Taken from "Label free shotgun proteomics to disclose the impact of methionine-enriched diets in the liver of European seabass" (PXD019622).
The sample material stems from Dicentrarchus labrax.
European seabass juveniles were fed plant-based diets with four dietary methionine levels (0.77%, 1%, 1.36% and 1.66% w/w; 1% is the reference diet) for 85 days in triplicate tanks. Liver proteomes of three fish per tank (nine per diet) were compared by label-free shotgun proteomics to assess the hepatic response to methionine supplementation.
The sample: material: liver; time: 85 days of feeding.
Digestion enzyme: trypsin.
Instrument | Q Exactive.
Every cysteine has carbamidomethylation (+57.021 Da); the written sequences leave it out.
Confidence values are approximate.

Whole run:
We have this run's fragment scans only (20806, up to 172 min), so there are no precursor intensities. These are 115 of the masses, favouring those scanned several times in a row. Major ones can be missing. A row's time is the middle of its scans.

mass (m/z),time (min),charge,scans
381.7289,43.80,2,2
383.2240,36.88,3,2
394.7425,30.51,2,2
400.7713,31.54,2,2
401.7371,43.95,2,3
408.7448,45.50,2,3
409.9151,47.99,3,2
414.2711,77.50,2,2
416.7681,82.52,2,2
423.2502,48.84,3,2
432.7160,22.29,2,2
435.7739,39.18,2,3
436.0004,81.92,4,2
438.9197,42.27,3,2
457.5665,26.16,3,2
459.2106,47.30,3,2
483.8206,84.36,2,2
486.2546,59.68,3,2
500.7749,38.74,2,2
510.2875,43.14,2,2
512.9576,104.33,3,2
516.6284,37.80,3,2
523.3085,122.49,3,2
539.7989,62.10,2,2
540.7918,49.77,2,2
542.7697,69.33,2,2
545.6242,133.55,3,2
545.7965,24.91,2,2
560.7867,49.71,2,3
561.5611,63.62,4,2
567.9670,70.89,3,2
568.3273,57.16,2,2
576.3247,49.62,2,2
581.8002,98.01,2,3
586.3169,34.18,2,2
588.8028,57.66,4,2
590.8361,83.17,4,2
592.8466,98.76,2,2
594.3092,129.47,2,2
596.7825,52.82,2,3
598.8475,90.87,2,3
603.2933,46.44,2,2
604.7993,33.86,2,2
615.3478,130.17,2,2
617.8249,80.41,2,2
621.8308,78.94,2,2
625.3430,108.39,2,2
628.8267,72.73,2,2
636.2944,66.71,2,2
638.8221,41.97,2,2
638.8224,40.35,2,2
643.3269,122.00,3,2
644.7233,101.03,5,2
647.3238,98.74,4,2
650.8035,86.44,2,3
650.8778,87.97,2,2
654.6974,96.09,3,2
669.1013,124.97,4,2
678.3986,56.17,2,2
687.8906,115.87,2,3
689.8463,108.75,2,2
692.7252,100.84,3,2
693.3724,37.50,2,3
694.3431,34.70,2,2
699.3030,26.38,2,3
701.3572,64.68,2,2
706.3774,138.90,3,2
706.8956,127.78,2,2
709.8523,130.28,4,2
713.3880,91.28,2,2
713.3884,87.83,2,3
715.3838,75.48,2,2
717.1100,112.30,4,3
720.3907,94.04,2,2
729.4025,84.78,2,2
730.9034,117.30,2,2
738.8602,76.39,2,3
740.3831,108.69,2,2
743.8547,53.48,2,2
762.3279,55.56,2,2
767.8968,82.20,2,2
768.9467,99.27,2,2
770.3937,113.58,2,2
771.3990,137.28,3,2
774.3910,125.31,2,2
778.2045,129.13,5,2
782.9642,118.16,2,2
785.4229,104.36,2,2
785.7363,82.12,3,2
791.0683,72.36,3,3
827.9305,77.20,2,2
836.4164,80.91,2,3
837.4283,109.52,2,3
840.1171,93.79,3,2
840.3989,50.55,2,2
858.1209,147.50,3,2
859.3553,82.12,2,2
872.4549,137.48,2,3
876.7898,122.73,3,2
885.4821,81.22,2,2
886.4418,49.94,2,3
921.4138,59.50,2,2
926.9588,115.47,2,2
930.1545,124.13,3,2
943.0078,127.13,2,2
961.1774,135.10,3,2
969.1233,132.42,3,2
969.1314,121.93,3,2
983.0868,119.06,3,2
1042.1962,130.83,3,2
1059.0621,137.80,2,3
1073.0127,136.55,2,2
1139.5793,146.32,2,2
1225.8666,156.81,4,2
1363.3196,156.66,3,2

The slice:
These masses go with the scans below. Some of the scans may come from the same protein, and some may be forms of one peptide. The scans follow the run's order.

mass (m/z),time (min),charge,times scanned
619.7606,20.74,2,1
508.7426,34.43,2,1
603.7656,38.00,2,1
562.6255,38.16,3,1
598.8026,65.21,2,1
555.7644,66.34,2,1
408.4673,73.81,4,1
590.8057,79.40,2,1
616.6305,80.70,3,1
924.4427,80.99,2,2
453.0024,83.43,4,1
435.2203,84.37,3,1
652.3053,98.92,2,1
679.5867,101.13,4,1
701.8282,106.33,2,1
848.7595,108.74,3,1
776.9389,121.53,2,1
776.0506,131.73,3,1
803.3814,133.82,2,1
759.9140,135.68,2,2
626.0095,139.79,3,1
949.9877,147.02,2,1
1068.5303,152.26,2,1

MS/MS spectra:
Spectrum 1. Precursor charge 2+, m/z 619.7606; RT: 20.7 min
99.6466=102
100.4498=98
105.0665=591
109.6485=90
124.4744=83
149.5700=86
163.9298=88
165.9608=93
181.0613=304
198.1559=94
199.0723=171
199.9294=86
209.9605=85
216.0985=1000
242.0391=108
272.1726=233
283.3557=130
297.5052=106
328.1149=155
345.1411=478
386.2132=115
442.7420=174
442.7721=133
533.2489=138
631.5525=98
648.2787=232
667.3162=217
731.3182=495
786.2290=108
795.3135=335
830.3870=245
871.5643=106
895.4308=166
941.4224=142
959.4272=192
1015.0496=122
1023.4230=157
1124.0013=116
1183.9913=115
Best candidate: SQEVM[+15.9949]DM[+15.9949]NPR
ID confidence: 0.99
Source protein: Glutathione S-transferase rho (A0A8P4G7K0)
Peak identities: 199.0723 = b2-NH3, 216.0985 = b2, 272.1726 = y2, 328.1149 = b3-NH3, 345.1411 = b3, 386.2132 = y3, 533.2489 = y4, 648.2787 = y5, 731.3182 = y6-CH4SO, 795.3135 = y6, 830.3870 = y7-CH4SO, 959.4272 = y8-CH4SO, 1023.4230 = y8

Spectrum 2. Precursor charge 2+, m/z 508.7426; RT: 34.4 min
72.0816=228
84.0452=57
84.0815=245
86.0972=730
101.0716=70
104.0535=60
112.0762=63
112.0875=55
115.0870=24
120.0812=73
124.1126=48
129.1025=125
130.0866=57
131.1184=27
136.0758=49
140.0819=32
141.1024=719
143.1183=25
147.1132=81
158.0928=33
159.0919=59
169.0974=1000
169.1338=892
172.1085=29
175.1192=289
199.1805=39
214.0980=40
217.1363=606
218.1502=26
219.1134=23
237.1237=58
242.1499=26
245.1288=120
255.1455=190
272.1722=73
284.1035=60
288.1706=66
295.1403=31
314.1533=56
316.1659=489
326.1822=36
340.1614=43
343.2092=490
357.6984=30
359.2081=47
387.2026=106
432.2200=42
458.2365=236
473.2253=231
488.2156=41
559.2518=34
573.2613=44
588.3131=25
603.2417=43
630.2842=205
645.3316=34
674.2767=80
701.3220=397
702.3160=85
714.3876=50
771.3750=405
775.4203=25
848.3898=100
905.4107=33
Best candidate: unidentified

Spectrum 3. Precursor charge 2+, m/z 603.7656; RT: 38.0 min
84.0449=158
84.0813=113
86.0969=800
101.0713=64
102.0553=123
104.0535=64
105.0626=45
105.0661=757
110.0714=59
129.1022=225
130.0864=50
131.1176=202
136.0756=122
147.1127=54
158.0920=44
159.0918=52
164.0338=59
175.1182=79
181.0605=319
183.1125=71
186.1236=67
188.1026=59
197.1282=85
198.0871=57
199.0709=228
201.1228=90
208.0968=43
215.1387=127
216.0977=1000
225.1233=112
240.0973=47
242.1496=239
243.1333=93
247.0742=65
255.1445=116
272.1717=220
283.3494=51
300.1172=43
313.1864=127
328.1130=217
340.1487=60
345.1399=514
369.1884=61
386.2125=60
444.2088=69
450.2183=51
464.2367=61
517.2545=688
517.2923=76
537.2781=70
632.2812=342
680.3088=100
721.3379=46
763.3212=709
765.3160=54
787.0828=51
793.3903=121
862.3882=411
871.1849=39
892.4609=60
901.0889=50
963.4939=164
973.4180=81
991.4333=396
Compared with scan 1, the neutral mass is about 31.99 Da lighter. Recurring here: scan 1's b2, b3, y2 and y3. Moved by the same mass: that scan's y6 to 763.3212, y8 to 991.4333.
Best candidate: SQEVMDMNPR
ID confidence: 0.99
Source protein: Glutathione S-transferase rho (A0A8P4G7K0)
Peak identities: 84.0449 = immonium E-H2O, 101.0713 = immonium Q, 102.0553 = immonium E, 104.0535 = immonium M, 158.0920 = y1-NH3, 175.1182 = y1, 188.1026 = a2, 198.0871 = b2-H2O, 199.0709 = b2-NH3, 216.0977 = b2, 247.0742 = int MD, 255.1445 = y2-NH3, 272.1717 = y2, 328.1130 = b3-NH3, 345.1399 = b3, 369.1884 = y3-NH3, 386.2125 = y3, 444.2088 = b4, 517.2545 = y4, 632.2812 = y5, 763.3212 = y6, 862.3882 = y7, 973.4180 = y8-H2O, 991.4333 = y8

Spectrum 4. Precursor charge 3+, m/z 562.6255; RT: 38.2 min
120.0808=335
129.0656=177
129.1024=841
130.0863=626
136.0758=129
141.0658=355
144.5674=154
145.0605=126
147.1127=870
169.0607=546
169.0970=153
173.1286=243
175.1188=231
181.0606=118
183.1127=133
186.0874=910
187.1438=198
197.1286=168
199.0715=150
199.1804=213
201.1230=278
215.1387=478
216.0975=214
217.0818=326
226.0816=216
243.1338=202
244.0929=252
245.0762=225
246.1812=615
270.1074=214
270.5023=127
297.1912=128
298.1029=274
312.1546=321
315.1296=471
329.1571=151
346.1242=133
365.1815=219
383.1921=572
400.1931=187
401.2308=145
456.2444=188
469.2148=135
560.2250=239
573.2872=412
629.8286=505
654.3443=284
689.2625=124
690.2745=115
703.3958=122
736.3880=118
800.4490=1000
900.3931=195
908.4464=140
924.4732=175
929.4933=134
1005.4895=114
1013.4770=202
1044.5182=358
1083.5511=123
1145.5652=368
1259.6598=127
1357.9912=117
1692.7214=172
Best candidate: ANEILTDEPAKEEVK
ID confidence: 0.99
Source protein: protein disulfide-isomerase (txndc5, A0A8C4GKD9)
Peak identities: 129.1024 = y1-H2O, 130.0863 = y1-NH3, 147.1127 = y1, 169.0607 = b2-NH3, 169.0970 = int PA, 186.0874 = b2, 187.1438 = int LT-CO, 197.1286 = int LT-H2O, 199.0715 = int TD-H2O, 215.1387 = int LT, 216.0975 = int NE-CO, 217.0818 = int TD, 226.0816 = int NE-H2O, 243.1338 = int EI, 244.0929 = int NE, 245.0762 = int DE, 246.1812 = y2, 297.1912 = int PAK, 298.1029 = b3-NH3, 315.1296 = b3, 346.1242 = int TDE, 456.2444 = y8-H2O 2+, 573.2872 = y10 2+, 629.8286 = y11 2+, 654.3443 = int PAKEEV, 703.3958 = y6, 800.4490 = y7, 929.4933 = y8, 1044.5182 = y9, 1145.5652 = y10

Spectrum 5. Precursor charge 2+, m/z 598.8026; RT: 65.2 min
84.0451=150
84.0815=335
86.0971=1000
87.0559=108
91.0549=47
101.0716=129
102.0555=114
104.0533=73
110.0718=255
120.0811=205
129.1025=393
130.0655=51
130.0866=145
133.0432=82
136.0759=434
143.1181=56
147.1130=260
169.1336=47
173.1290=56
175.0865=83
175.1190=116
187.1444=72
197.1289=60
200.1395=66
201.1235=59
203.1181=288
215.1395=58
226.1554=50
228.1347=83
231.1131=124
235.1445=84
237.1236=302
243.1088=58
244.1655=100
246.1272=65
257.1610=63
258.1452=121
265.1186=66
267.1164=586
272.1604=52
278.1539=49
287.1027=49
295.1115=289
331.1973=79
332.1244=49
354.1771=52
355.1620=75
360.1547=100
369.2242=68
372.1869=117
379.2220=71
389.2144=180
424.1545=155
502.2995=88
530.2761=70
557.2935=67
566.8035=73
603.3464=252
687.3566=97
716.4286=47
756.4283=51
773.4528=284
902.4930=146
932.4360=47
Best candidate: M[+15.9949]FEGLTLNQK
ID confidence: 0.99
Source protein: Glutathione S-transferase rho (A0A8P4G7K0)
Peak identities: 84.0451 = immonium E-H2O, 84.0815 = immonium K-NH3, 86.0971 = immonium L/I, 87.0559 = immonium N, 101.0716 = immonium Q, 102.0555 = immonium E, 104.0533 = immonium M, 120.0811 = immonium F, 129.1025 = y1-H2O, 130.0866 = y1-NH3, 147.1130 = y1, 187.1444 = int LT-CO, 197.1289 = int LT-H2O, 200.1395 = int LN-CO, 215.1395 = int LT, 228.1347 = int LN, 231.1131 = b2-CH4SO, 243.1088 = int NQ, 257.1610 = y2-H2O, 258.1452 = y2-NH3, 267.1164 = a2, 272.1604 = int GLT, 295.1115 = b2, 360.1547 = b3-CH4SO, 372.1869 = y3-NH3, 389.2144 = y3, 424.1545 = b3, 502.2995 = y4, 566.8035 = precursor-CH4SO 2+, 603.3464 = y5, 716.4286 = y6, 756.4283 = y7-NH3, 773.4528 = y7, 902.4930 = y8

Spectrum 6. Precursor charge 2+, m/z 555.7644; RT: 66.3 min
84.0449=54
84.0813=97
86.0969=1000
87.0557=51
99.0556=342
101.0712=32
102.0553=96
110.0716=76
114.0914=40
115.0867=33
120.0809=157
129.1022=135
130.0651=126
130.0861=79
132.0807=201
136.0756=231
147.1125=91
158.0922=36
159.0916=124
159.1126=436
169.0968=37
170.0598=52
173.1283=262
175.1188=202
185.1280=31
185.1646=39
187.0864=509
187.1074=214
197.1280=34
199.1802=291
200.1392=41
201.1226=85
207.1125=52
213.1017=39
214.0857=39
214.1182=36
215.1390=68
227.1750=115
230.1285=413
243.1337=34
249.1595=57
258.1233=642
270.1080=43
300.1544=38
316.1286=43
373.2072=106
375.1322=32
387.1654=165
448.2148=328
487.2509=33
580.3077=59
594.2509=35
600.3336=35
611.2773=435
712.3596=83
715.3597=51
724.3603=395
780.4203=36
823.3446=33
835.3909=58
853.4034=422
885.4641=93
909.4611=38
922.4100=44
Best candidate: AWELYGSER
ID confidence: 0.99
Source protein: Glutathione synthetase (gss, A0A8C4F825)
Peak identities: 84.0449 = immonium E-H2O, 86.0969 = immonium L/I, 102.0553 = immonium E, 136.0756 = immonium Y, 158.0922 = y1-NH3, 159.0916 = immonium W, 175.1188 = y1, 215.1390 = int EL-CO, 230.1285 = a2, 243.1337 = int EL, 258.1233 = b2, 316.1286 = int WE, 387.1654 = b3, 448.2148 = y4, 594.2509 = y5-NH3, 611.2773 = y5, 724.3603 = y6, 835.3909 = y7-H2O, 853.4034 = y7
Another precursor seems to contribute: IIAVDINPEK, 2+, precursor 556.32. Ions: 147.1125 = y1, 227.1750 = b2, 373.2072 = y3, 487.2509 = y4, 600.3336 = y5, 715.3597 = y6, 885.4641 = y8

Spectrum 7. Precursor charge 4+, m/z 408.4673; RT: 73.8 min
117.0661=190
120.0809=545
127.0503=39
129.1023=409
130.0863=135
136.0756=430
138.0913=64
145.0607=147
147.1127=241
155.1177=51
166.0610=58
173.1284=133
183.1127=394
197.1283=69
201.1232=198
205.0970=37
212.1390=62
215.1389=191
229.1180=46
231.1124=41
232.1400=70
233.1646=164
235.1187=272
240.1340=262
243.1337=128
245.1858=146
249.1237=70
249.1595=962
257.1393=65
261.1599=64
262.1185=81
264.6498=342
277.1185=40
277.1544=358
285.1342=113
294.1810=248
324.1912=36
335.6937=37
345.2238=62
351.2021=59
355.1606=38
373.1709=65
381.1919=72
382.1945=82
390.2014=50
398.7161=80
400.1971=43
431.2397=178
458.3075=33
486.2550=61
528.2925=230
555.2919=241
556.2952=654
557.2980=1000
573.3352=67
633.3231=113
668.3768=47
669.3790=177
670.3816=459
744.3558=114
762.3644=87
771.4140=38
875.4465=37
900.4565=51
Best candidate: EVIEFLEKDPHFK
ID confidence: 0.99
Source protein: Nucleobindin 2 (A0A8C4DVK0)
Peak identities: 120.0809 = immonium F, 129.1023 = y1-H2O, 130.0863 = y1-NH3, 147.1127 = y1, 201.1232 = a2, 229.1180 = b2, 264.6498 = y4 2+, 277.1544 = y2-NH3, 294.1810 = y2, 324.1912 = b3-H2O, 355.1606 = int EKD-H2O, 373.1709 = int EKD, 390.2014 = int IEF, 431.2397 = y3, 486.2550 = b8-NH3 2+, 528.2925 = y4, 771.4140 = y6, 900.4565 = y7

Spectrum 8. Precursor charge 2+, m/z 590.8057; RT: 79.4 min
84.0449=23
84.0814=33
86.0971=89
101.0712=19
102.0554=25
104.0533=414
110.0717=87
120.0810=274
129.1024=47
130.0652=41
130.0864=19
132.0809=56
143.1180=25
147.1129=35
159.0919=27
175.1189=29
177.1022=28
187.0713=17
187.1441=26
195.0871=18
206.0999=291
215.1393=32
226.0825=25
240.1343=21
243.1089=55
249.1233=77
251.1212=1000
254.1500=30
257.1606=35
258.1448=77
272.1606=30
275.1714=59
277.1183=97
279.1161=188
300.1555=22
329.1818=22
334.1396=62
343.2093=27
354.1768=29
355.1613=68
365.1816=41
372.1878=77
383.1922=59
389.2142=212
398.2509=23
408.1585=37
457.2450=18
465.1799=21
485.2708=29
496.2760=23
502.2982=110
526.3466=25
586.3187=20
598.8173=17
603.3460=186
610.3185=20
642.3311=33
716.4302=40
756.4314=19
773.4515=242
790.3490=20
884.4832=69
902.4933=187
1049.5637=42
Relative to scan 5, this peptide measures about 15.99 Da lighter. The peaks in common include that scan's y1, y3, y4, y5, y6, y7 and y8. Shifted by that mass: that scan's b2 to 279.1161, b3 to 408.1585.
Best candidate: MFEGLTLNQK
ID confidence: 0.99
Source protein: Glutathione S-transferase rho (A0A8P4G7K0)
Peak identities: 84.0449 = immonium E-H2O, 84.0814 = immonium K-NH3, 86.0971 = immonium L/I, 101.0712 = immonium Q, 102.0554 = immonium E, 104.0533 = immonium M, 120.0810 = immonium F, 129.1024 = y1-H2O, 130.0864 = y1-NH3, 147.1129 = y1, 187.0713 = int EG, 187.1441 = int LT-CO, 215.1393 = int LT, 243.1089 = int NQ, 249.1233 = int FE-CO, 251.1212 = a2, 254.1500 = int GLT-H2O, 257.1606 = y2-H2O, 258.1448 = y2-NH3, 272.1606 = int GLT, 275.1714 = y2, 277.1183 = int FE, 279.1161 = b2, 300.1555 = int EGL, 329.1818 = int TLN, 334.1396 = int FEG, 372.1878 = y3-NH3, 389.2142 = y3, 408.1585 = b3, 465.1799 = b4, 485.2708 = y4-NH3, 502.2982 = y4, 586.3187 = y5-NH3, 603.3460 = y5, 716.4302 = y6, 756.4314 = y7-NH3, 773.4515 = y7, 884.4832 = y8-H2O, 902.4933 = y8, 1049.5637 = y9
Another precursor seems to contribute: RAAVKPEEVSEVIMGHVLTAGHGQNPAR, 5+, precursor 591.51. Ions: 175.1189 = y1, 343.2093 = y3, 398.2509 = b4, 526.3466 = b5, 642.3311 = y6

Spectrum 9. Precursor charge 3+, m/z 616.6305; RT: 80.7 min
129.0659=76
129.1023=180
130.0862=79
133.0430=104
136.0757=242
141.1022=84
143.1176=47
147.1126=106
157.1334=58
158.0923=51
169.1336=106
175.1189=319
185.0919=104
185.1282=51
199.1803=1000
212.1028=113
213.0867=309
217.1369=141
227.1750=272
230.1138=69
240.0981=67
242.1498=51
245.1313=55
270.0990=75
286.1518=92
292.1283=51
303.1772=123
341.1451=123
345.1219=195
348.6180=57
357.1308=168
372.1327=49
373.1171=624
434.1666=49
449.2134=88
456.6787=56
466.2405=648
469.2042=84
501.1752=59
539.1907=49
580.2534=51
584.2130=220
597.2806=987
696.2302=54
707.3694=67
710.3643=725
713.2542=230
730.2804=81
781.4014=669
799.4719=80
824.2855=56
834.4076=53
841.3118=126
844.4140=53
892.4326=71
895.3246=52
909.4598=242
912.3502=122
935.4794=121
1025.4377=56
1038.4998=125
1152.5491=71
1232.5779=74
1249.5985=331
Best candidate: LIPDCPNEQALMYQR
ID confidence: 0.99
Source protein: Glutathione S-transferase rho (A0A8P4G7K0)
Peak identities: 133.0430 = immonium C(cam), 136.0757 = immonium Y, 157.1334 = int AL-CO, 158.0923 = y1-NH3, 175.1189 = y1, 185.0919 = int PD-CO, 185.1282 = int AL, 199.1803 = a2, 212.1028 = int PN, 213.0867 = int PD, 217.1369 = int LM-CO, 227.1750 = b2, 245.1313 = int LM, 286.1518 = y2-NH3, 292.1283 = int YQ, 303.1772 = y2, 341.1451 = int PNE, 372.1327 = int CPN, 373.1171 = int PDC, 449.2134 = y3-NH3, 466.2405 = y3, 469.2042 = int PNEQ, 501.1752 = int CPNE, 580.2534 = y4-NH3, 584.2130 = int PDCPN, 597.2806 = y4, 710.3643 = y5, 713.2542 = int PDCPNE, 781.4014 = y6, 892.4326 = y7-NH3, 909.4598 = y7, 1038.4998 = y8, 1152.5491 = y9, 1232.5779 = y10-NH3, 1249.5985 = y10

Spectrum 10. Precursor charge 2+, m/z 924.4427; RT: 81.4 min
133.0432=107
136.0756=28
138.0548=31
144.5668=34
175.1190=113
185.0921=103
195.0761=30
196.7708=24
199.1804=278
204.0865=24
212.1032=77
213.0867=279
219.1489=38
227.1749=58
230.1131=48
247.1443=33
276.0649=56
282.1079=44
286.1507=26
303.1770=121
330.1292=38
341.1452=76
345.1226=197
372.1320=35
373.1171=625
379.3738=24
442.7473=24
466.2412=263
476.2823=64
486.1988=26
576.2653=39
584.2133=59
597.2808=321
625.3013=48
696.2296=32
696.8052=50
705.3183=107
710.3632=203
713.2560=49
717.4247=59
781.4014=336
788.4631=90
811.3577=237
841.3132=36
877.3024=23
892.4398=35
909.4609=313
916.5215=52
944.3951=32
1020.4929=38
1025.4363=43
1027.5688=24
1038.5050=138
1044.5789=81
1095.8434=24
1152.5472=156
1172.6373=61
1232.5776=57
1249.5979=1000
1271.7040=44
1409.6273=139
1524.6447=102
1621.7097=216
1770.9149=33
Same neutral mass as scan 9, in a different charge state. Shared peaks include scan 9's y3, y4, y5, y6, y7, y8, y9 and y10.
Best candidate: LIPDCPNEQALMYQR
ID confidence: 0.99
Source protein: Glutathione S-transferase rho (A0A8P4G7K0)
Peak identities: 133.0432 = immonium C(cam), 136.0756 = immonium Y, 175.1190 = y1, 185.0921 = int PD-CO, 199.1804 = a2, 212.1032 = int PN, 213.0867 = int PD, 227.1749 = b2, 276.0649 = int DC, 286.1507 = y2-NH3, 303.1770 = y2, 341.1452 = int PNE, 372.1320 = int CPN, 373.1171 = int PDC, 466.2412 = y3, 486.1988 = int IPDC, 584.2133 = int PDCPN, 597.2808 = y4, 625.3013 = y10 2+, 696.8052 = y11-NH3 2+, 705.3183 = y11 2+, 710.3632 = y5, 713.2560 = int PDCPNE, 781.4014 = y6, 811.3577 = y13 2+, 892.4398 = y7-NH3, 909.4609 = y7, 1020.4929 = y8-H2O, 1038.5050 = y8, 1152.5472 = y9, 1232.5776 = y10-NH3, 1249.5979 = y10, 1409.6273 = y11, 1524.6447 = y12, 1621.7097 = y13

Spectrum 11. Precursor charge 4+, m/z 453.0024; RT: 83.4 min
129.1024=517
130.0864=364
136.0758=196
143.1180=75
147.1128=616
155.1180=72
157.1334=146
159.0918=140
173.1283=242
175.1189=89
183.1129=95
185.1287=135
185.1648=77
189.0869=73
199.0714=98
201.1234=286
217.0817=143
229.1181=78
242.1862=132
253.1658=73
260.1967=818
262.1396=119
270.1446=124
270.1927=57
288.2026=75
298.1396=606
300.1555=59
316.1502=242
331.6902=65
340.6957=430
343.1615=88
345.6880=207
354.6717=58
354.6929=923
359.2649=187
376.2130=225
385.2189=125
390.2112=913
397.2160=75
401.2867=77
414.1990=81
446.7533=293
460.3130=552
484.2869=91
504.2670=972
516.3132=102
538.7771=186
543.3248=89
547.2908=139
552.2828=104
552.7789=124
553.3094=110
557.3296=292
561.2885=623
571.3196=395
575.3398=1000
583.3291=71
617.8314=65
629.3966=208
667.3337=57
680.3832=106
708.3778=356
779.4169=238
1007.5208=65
Best candidate: LRDVSHALDNIDTVLK
ID confidence: 0.99
Source protein: Prominin 1 b (A0A8C4I9I1)
Peak identities: 129.1024 = y1-H2O, 130.0864 = y1-NH3, 147.1128 = y1, 157.1334 = int AL-CO, 173.1283 = int TV-CO, 183.1129 = int TV-H2O, 185.1287 = int AL, 189.0869 = int DT-CO, 199.0714 = int DT-H2O, 201.1234 = int TV, 217.0817 = int DT, 229.1181 = int LD, 242.1862 = y2-H2O, 253.1658 = b2-NH3, 260.1967 = y2, 270.1927 = b2, 298.1396 = int DTV-H2O, 300.1555 = int ALD, 316.1502 = int DTV, 343.1615 = int LDN, 345.6880 = b6-H2O 2+, 354.6929 = b6 2+, 359.2649 = y3, 385.2189 = b3, 390.2112 = b7 2+, 414.1990 = int ALDN, 446.7533 = b8 2+, 460.3130 = y4, 484.2869 = b4, 504.2670 = b9 2+, 543.3248 = a5, 552.2828 = b10-H2O 2+, 552.7789 = b10-NH3 2+, 553.3094 = b5-H2O, 557.3296 = y5-H2O, 561.2885 = b10 2+, 571.3196 = b5, 575.3398 = y5, 617.8314 = b11 2+, 680.3832 = a6, 708.3778 = b6, 779.4169 = b7, 1007.5208 = b9

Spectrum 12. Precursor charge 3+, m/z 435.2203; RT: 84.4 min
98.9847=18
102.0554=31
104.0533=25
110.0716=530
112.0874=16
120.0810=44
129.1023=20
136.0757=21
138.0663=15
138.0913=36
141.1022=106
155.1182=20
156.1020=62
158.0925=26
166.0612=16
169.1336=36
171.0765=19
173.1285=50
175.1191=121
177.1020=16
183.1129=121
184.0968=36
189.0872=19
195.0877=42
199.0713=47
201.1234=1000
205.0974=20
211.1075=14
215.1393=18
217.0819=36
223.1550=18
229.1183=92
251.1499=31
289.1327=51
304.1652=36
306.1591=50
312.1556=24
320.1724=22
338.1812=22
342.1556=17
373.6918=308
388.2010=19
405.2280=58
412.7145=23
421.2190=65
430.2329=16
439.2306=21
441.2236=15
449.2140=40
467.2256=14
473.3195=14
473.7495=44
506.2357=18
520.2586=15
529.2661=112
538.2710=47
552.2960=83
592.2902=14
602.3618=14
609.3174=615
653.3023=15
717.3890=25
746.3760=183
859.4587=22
Best candidate: DLESLHGFVMR
ID confidence: 0.99
Source protein: protein disulfide-isomerase (txndc5, A0A8C4GKD9)
Peak identities: 102.0554 = immonium E, 104.0533 = immonium M, 110.0716 = immonium H, 112.0874 = immonium R-NH3, 120.0810 = immonium F, 158.0925 = y1-NH3, 175.1191 = y1, 177.1020 = int GF-CO, 189.0872 = int ES-CO, 195.0877 = int HG, 199.0713 = int ES-H2O, 201.1234 = a2, 205.0974 = int GF, 211.1075 = b2-H2O, 217.0819 = int ES, 223.1550 = int LH-CO, 229.1183 = b2, 251.1499 = int LH, 289.1327 = y2-NH3, 304.1652 = int GFV, 306.1591 = y2, 320.1724 = int SLH-H2O, 338.1812 = int SLH, 342.1556 = int HGF, 373.6918 = y6 2+, 388.2010 = y3-NH3, 405.2280 = y3, 430.2329 = y7 2+, 441.2236 = int HGFV, 467.2256 = int ESLH, 473.7495 = y8 2+, 529.2661 = y9-H2O 2+, 538.2710 = y9 2+, 552.2960 = y4, 592.2902 = y5-NH3, 609.3174 = y5, 746.3760 = y6, 859.4587 = y7

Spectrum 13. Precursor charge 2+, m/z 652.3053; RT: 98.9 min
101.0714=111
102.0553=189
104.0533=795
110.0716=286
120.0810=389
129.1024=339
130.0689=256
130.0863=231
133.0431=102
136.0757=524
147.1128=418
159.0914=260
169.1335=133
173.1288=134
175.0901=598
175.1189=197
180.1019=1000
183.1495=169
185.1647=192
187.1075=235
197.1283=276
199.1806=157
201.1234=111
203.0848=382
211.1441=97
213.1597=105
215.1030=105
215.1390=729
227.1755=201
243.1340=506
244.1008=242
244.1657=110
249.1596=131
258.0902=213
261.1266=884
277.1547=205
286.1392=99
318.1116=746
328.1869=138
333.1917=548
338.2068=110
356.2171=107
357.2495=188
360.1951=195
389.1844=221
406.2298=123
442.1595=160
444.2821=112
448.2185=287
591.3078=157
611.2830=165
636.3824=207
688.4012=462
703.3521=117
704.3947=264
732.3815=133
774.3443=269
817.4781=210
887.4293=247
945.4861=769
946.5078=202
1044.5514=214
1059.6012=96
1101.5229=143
Best candidate: MADVIYYN[+0.9840]WK
ID confidence: 0.99
Source protein: Glutathione S-transferase rho (A0A8P4G7K0)
Peak identities: 104.0533 = immonium M, 129.1024 = y1-H2O, 130.0863 = y1-NH3, 136.0757 = immonium Y, 147.1128 = y1, 159.0914 = immonium W, 175.0901 = a2, 203.0848 = b2, 286.1392 = int ADV, 318.1116 = b3, 328.1869 = int DVI, 333.1917 = y2, 442.1595 = int YYN[+0.9840], 448.2185 = y3, 611.2830 = y4, 774.3443 = y5, 887.4293 = y6, 1101.5229 = y8

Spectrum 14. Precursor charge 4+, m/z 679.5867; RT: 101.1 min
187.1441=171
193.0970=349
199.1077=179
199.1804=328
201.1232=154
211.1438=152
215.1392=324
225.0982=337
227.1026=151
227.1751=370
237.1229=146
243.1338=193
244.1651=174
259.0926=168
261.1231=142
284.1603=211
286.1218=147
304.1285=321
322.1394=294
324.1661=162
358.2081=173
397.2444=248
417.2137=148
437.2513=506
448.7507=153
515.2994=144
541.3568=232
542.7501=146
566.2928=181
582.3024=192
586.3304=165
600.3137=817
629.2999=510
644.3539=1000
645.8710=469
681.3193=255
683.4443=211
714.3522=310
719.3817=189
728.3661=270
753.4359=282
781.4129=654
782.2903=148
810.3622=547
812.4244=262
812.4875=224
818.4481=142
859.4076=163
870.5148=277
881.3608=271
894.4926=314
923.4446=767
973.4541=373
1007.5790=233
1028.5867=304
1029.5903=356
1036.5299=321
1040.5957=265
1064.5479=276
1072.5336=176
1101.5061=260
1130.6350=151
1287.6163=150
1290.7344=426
Best candidate: YTGHCYVCSPSLPSVLLHPQLMR
ID confidence: 0.90
Source protein: Bifunctional coenzyme A synthase (COASY, E6ZHF6)
Peak identities: 237.1229 = a2, 284.1603 = int PSV, 304.1285 = b3-H2O, 322.1394 = b3, 397.2444 = int LPSV, 644.3539 = y5, 645.8710 = y11 2+, 781.4129 = y6, 782.2903 = b6, 881.3608 = b7, 894.4926 = y7, 1007.5790 = y8, 1290.7344 = y11

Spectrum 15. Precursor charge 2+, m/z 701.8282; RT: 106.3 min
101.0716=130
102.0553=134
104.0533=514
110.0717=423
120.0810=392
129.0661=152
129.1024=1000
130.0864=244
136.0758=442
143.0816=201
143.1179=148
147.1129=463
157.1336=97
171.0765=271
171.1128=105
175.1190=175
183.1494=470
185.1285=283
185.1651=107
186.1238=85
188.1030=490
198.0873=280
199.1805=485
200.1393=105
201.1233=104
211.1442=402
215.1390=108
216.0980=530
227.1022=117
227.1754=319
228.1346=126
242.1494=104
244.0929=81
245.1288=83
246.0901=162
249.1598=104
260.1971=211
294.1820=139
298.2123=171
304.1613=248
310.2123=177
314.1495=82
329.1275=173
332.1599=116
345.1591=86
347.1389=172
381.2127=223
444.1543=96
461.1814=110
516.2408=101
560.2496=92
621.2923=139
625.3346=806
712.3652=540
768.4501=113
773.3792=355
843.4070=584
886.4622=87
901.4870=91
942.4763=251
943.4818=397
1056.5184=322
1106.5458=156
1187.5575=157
Best candidate: unassigned

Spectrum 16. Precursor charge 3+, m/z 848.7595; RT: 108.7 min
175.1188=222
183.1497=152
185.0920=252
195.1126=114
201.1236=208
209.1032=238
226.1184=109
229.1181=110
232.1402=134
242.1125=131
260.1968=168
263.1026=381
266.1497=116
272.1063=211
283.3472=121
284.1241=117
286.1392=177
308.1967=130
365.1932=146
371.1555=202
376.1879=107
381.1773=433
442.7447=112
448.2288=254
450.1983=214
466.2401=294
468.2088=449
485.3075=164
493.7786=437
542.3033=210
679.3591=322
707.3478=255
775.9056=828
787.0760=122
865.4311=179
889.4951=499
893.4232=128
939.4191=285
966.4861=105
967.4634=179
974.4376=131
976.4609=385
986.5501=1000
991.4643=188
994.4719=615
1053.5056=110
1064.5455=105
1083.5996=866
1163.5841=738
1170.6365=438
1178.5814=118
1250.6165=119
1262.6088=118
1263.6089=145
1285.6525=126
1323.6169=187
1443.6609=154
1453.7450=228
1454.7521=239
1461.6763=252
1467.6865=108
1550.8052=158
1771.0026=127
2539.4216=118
Best candidate: HAGVTPSGWTPPADSPPPLPYMIR
ID confidence: 0.99
Source protein: Large ribosomal subunit protein mL49 (A0A8P4K0P5)
Peak identities: 175.1188 = y1, 185.0920 = int PS, 195.1126 = int PP, 201.1236 = int VT, 209.1032 = b2, 242.1125 = int PSG, 266.1497 = int PPA, 284.1241 = int PAD, 286.1392 = int TPS, 308.1967 = int PPL, 365.1932 = b4, 371.1555 = int PADS, 381.1773 = int PPAD, 448.2288 = b5-H2O, 466.2401 = b5, 468.2088 = int PPADS, 493.7786 = y8 2+, 542.3033 = y9 2+, 679.3591 = y5, 707.3478 = b8, 775.9056 = y14 2+, 865.4311 = a9, 889.4951 = y7, 893.4232 = b9, 976.4609 = b10-H2O, 986.5501 = y8, 994.4719 = b10, 1083.5996 = y9, 1170.6365 = y10, 1285.6525 = y11, 1443.6609 = b15-H2O, 1453.7450 = y13, 1454.7521 = y13 iso1, 1461.6763 = b15, 1550.8052 = y14

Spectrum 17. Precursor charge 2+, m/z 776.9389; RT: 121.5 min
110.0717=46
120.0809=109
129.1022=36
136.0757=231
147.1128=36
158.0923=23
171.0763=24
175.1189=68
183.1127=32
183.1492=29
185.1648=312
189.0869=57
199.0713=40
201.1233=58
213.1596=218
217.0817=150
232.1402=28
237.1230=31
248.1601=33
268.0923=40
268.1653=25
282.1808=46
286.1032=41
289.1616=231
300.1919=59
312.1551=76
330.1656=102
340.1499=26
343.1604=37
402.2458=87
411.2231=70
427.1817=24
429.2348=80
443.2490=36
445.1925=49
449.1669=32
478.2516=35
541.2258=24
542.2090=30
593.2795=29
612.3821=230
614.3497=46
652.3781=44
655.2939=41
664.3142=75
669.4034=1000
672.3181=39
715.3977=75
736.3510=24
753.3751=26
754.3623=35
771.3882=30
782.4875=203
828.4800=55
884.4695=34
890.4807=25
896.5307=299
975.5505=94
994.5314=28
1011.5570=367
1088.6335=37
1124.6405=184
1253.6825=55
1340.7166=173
Best candidate: VLSELDNIGPLLGGR
ID confidence: 0.99
Source protein: Prominin 1 b (A0A8C4I9I1)
Peak identities: 158.0923 = y1-NH3, 175.1189 = y1, 183.1127 = int LS-H2O, 185.1648 = a2, 201.1233 = int LS, 213.1596 = b2, 232.1402 = y2, 268.1653 = int IGP, 282.1808 = b3-H2O, 289.1616 = y3, 300.1919 = b3, 312.1551 = int LSE-H2O, 330.1656 = int LSE, 343.1604 = int LDN, 402.2458 = y4, 411.2231 = b4-H2O, 429.2348 = b4, 443.2490 = int LSEL, 445.1925 = int SELD, 612.3821 = y6, 652.3781 = y7-NH3, 669.4034 = y7, 753.3751 = b7-H2O, 754.3623 = b7-NH3, 771.3882 = b7, 782.4875 = y8, 884.4695 = b8, 896.5307 = y9, 994.5314 = y10-NH3, 1011.5570 = y10, 1124.6405 = y11, 1253.6825 = y12, 1340.7166 = y13
Another precursor seems to contribute: DTSYLFITGPDVVK, 2+, precursor 777.91. Ions: 147.1128 = y1, 217.0817 = b2, 614.3497 = y6, 715.3977 = y7, 828.4800 = y8, 975.5505 = y9, 1088.6335 = y10

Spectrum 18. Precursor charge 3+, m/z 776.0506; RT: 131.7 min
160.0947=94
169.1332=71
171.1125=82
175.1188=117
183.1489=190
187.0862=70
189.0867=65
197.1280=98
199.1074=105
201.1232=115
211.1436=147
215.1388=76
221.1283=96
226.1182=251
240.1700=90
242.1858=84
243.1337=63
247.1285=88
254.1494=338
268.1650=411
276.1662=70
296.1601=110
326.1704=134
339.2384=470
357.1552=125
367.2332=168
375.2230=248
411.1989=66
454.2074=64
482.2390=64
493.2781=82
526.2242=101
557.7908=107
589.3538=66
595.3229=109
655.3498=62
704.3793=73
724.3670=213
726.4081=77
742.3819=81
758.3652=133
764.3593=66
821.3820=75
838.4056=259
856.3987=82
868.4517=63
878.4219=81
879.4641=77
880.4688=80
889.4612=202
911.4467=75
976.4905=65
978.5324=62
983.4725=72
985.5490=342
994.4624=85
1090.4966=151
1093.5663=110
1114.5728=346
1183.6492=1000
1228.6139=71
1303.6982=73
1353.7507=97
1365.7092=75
Best candidate: TSWPPTWLENPQGQDTLKDI
ID confidence: 0.99
Source protein: Glutathione S-transferase rho (A0A8P4G7K0)
Peak identities: 189.0867 = b2, 247.1285 = y2, 357.1552 = b3-H2O, 375.2230 = y3, 454.2074 = b4-H2O, 557.7908 = y10 2+, 589.3538 = y5, 704.3793 = y6, 856.3987 = b7, 889.4612 = y8, 976.4905 = y17 2+, 1114.5728 = y10, 1228.6139 = y11

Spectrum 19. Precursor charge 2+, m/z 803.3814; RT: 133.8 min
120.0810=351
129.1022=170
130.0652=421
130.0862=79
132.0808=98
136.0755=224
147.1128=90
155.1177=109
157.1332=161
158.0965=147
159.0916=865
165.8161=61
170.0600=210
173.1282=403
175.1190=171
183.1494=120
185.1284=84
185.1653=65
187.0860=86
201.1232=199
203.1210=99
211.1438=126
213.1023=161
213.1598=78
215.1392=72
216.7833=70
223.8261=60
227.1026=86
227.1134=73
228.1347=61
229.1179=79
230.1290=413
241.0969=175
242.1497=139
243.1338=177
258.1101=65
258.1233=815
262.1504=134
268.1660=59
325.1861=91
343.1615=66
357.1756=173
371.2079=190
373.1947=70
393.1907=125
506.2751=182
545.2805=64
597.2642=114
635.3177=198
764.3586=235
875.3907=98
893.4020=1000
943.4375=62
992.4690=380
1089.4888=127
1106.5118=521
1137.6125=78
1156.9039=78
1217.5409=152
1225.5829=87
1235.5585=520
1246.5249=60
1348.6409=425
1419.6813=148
Best candidate: WALENVEEELMSR
ID confidence: 0.99
Source protein: ER membrane protein complex subunit 3 (LOC127377869, A0A8P4KSI0)
Peak identities: 157.1332 = int AL-CO, 159.0916 = immonium W, 175.1190 = y1, 185.1284 = int AL, 201.1232 = int VE-CO, 215.1392 = int LE-CO, 229.1179 = int VE, 230.1290 = a2, 243.1338 = int LE, 258.1233 = b2, 262.1504 = y2, 343.1615 = int ENV, 357.1756 = int LEN, 371.2079 = b3, 393.1907 = y3, 506.2751 = y4, 597.2642 = b5-NH3, 635.3177 = y5, 764.3586 = y6, 875.3907 = y7-H2O, 893.4020 = y7, 992.4690 = y8, 1089.4888 = y9-NH3, 1106.5118 = y9, 1217.5409 = y10-H2O, 1235.5585 = y10, 1348.6409 = y11, 1419.6813 = y12

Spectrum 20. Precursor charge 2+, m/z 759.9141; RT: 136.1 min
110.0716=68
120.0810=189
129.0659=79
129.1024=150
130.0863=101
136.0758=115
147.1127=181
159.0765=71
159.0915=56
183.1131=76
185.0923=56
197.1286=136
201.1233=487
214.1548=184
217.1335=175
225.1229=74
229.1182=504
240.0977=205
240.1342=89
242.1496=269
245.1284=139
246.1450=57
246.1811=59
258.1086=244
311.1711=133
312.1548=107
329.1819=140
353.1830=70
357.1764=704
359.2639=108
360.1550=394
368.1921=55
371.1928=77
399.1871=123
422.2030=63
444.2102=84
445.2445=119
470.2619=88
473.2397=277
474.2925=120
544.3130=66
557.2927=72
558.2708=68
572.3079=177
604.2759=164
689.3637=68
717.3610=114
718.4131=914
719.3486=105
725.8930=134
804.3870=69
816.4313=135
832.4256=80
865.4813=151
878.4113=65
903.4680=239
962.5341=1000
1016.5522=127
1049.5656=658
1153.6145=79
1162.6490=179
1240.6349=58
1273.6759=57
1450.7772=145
Best candidate: VEQLSPFPFDLVK
ID confidence: 0.99
Source protein: 2-oxoglutarate dehydrogenase complex component E1 (OGDH, A0A8P4FZA4)
Peak identities: 120.0810 = immonium F, 129.1024 = y1-H2O, 130.0863 = y1-NH3, 147.1127 = y1, 185.0923 = int SP, 201.1233 = a2, 214.1548 = int QL-CO, 217.1335 = int PF-CO, 229.1182 = b2, 240.0977 = int EQ-H2O, 242.1496 = int QL, 245.1284 = int PF, 246.1811 = y2, 258.1086 = int EQ, 329.1819 = a3, 353.1830 = int EQL-H2O, 357.1764 = b3, 359.2639 = y3, 360.1550 = int PFD, 371.1928 = int EQL, 445.2445 = int LSPF, 470.2619 = b4, 473.2397 = int PFDL, 474.2925 = y4, 557.2927 = b5, 572.3079 = int PFDLV, 604.2759 = int PFPFD, 717.3610 = int PFPFDL, 718.4131 = y6, 865.4813 = y7, 962.5341 = y8, 1049.5656 = y9, 1162.6490 = y10, 1273.6759 = y11-NH3

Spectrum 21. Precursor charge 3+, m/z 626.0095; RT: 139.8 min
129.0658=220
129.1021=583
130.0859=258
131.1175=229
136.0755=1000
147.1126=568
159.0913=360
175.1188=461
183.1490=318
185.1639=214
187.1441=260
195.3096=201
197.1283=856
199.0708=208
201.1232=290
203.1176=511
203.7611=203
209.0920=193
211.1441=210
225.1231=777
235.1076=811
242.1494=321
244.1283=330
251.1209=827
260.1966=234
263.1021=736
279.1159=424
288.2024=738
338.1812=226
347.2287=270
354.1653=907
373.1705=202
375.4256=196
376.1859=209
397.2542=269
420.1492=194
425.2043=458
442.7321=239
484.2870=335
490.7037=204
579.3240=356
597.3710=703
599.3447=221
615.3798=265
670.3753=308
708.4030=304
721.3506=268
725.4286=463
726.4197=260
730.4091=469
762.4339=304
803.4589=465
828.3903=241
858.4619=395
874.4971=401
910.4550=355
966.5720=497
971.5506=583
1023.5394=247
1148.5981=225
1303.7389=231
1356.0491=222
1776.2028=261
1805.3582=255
Best candidate: [-17.0265]-QLEALDKELQQLSHIK
ID confidence: 0.99
Source protein: THO complex subunit 7 (THOC7, E6ZFZ2)
Peak identities: 129.1021 = y1-H2O, 130.0859 = y1-NH3, 147.1126 = y1, 197.1283 = a2, 225.1231 = b2, 260.1966 = y2, 338.1812 = int LSH, 354.1653 = b3, 373.1705 = int DKE, 397.2542 = y3, 425.2043 = b4, 484.2870 = y4, 597.3710 = y5, 708.4030 = y6-NH3, 725.4286 = y6, 726.4197 = y12 2+, 910.4550 = b8, 966.5720 = y8, 1023.5394 = b9
Another precursor seems to contribute: FMLQDVLDLR, 2+, precursor 625.33. Ions: 175.1188 = y1, 279.1159 = b2, 288.2024 = y2, 615.3798 = y5, 730.4091 = y6, 858.4619 = y7, 971.5506 = y8

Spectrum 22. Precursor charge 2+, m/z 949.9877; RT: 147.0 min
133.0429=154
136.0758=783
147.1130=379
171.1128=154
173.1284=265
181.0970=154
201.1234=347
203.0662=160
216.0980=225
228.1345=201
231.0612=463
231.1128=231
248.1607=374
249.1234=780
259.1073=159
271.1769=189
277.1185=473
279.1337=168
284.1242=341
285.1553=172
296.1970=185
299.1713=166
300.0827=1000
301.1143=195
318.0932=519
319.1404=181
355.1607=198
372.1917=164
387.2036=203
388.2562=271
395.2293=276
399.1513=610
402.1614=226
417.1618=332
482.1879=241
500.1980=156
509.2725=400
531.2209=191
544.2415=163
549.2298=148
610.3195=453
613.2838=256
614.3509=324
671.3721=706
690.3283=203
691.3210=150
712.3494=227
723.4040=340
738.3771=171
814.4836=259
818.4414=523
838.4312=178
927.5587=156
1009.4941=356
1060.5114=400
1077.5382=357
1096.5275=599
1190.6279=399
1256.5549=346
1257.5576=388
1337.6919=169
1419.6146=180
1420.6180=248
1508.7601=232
Best candidate: EFIGNFLQMFGPEGALK via the M+1 peak
ID confidence: 0.90
Source protein: choline-phosphate cytidylyltransferase (pcyt1aa, A0A8C4EIM3)
Peak identities: 147.1130 = y1, 249.1234 = a2, 259.1073 = b2-H2O, 277.1185 = b2, 284.1242 = int GPE, 285.1553 = int IGN, 319.1404 = int GNF, 355.1607 = int PEGA, 372.1917 = b3-H2O, 388.2562 = y4, 544.2415 = b5-NH3, 614.3509 = y6, 671.3721 = y7, 690.3283 = b6-H2O, 818.4414 = y8, 1060.5114 = y10-NH3, 1077.5382 = y10, 1190.6279 = y11, 1337.6919 = y12, 1508.7601 = y14

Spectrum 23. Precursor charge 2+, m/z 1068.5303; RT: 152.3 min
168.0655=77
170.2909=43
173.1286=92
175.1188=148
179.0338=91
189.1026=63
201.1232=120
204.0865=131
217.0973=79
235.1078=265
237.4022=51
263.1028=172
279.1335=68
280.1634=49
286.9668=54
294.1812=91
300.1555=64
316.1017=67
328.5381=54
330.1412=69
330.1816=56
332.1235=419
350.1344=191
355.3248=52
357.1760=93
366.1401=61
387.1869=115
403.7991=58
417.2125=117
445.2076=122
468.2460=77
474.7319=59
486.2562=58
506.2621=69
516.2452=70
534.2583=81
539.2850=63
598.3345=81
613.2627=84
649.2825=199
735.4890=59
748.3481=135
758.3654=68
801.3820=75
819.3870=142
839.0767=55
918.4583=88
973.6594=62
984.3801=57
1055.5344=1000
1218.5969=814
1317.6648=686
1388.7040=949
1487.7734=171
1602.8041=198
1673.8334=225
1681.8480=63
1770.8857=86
Best candidate: N[+0.9840]FSLADVAVYPSICYLFR
ID confidence: 0.99
Source protein: Glutathione S-transferase rho (A0A8P4G7K0)
Peak identities: 173.1286 = int SL-CO, 175.1188 = y1, 201.1232 = int SL, 235.1078 = a2, 263.1028 = b2, 300.1555 = int LAD, 332.1235 = b3-H2O, 350.1344 = b3, 357.1760 = int ADVA, 387.1869 = int SLAD, 445.2076 = b4-H2O, 506.2621 = a5, 516.2452 = b5-H2O, 534.2583 = b5, 598.3345 = y4, 649.2825 = b6, 748.3481 = b7, 758.3654 = y5, 801.3820 = b8-H2O, 819.3870 = b8, 918.4583 = b9, 1055.5344 = y8, 1218.5969 = y9, 1317.6648 = y10, 1388.7040 = y11, 1487.7734 = y12, 1602.8041 = y13, 1673.8334 = y14

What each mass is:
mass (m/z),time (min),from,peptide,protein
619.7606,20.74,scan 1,SQEVM[+15.9949]DM[+15.9949]NPR,Glutathione S-transferase rho (A0A8P4G7K0)
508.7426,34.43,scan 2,unlabelled,-
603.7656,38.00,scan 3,SQEVMDMNPR,Glutathione S-transferase rho (A0A8P4G7K0)
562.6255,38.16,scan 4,ANEILTDEPAKEEVK,txndc5
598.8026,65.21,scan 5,M[+15.9949]FEGLTLNQK,Glutathione S-transferase rho (A0A8P4G7K0)
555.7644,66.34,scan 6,AWELYGSER,gss
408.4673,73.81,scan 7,EVIEFLEKDPHFK,Nucleobindin 2 (A0A8C4DVK0)
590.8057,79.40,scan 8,MFEGLTLNQK,Glutathione S-transferase rho (A0A8P4G7K0)
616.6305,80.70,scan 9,LIPDCPNEQALMYQR,Glutathione S-transferase rho (A0A8P4G7K0)
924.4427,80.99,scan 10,LIPDCPNEQALMYQR,Glutathione S-transferase rho (A0A8P4G7K0)
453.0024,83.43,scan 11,LRDVSHALDNIDTVLK,Prominin 1 b (A0A8C4I9I1)
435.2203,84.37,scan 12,DLESLHGFVMR,txndc5
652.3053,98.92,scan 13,MADVIYYN[+0.9840]WK,Glutathione S-transferase rho (A0A8P4G7K0)
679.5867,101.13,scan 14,YTGHCYVCSPSLPSVLLHPQLMR,COASY
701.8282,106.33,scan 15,unlabelled,-
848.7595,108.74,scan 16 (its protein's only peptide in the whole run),HAGVTPSGWTPPADSPPPLPYMIR,Large ribosomal subunit protein mL49 (A0A8P4K0P5) (rests on one peptide)
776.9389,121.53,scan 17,VLSELDNIGPLLGGR,Prominin 1 b (A0A8C4I9I1)
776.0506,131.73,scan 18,TSWPPTWLENPQGQDTLKDI,Glutathione S-transferase rho (A0A8P4G7K0)
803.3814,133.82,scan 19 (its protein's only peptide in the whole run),WALENVEEELMSR,ER membrane protein complex subunit 3 (A0A8P4KSI0) (rests on one peptide)
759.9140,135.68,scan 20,VEQLSPFPFDLVK,OGDH
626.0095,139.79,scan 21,[-17.0265]-QLEALDKELQQLSHIK,THOC7
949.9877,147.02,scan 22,EFIGNFLQMFGPEGALK via the M+1 peak,pcyt1aa
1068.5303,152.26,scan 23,N[+0.9840]FSLADVAVYPSICYLFR,Glutathione S-transferase rho (A0A8P4G7K0)

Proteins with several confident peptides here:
- Scans 1, 3, 5, 8, 9, 10, 13, 18 and 23: 6 peptides of Glutathione S-transferase rho (A0A8P4G7K0). These scans cover residues 45-54, 66-100, 141-158 and 184-203 of its 203 residues.
- Scans 4 and 12: 2 peptides of protein disulfide-isomerase (txndc5, A0A8C4GKD9). These scans cover residues 320-334 and 429-439 of its 445 residues.
- Scans 11 and 17: 2 peptides of Prominin 1 b (A0A8C4I9I1). These scans cover residues 245-259 and 354-369 of its 870 residues.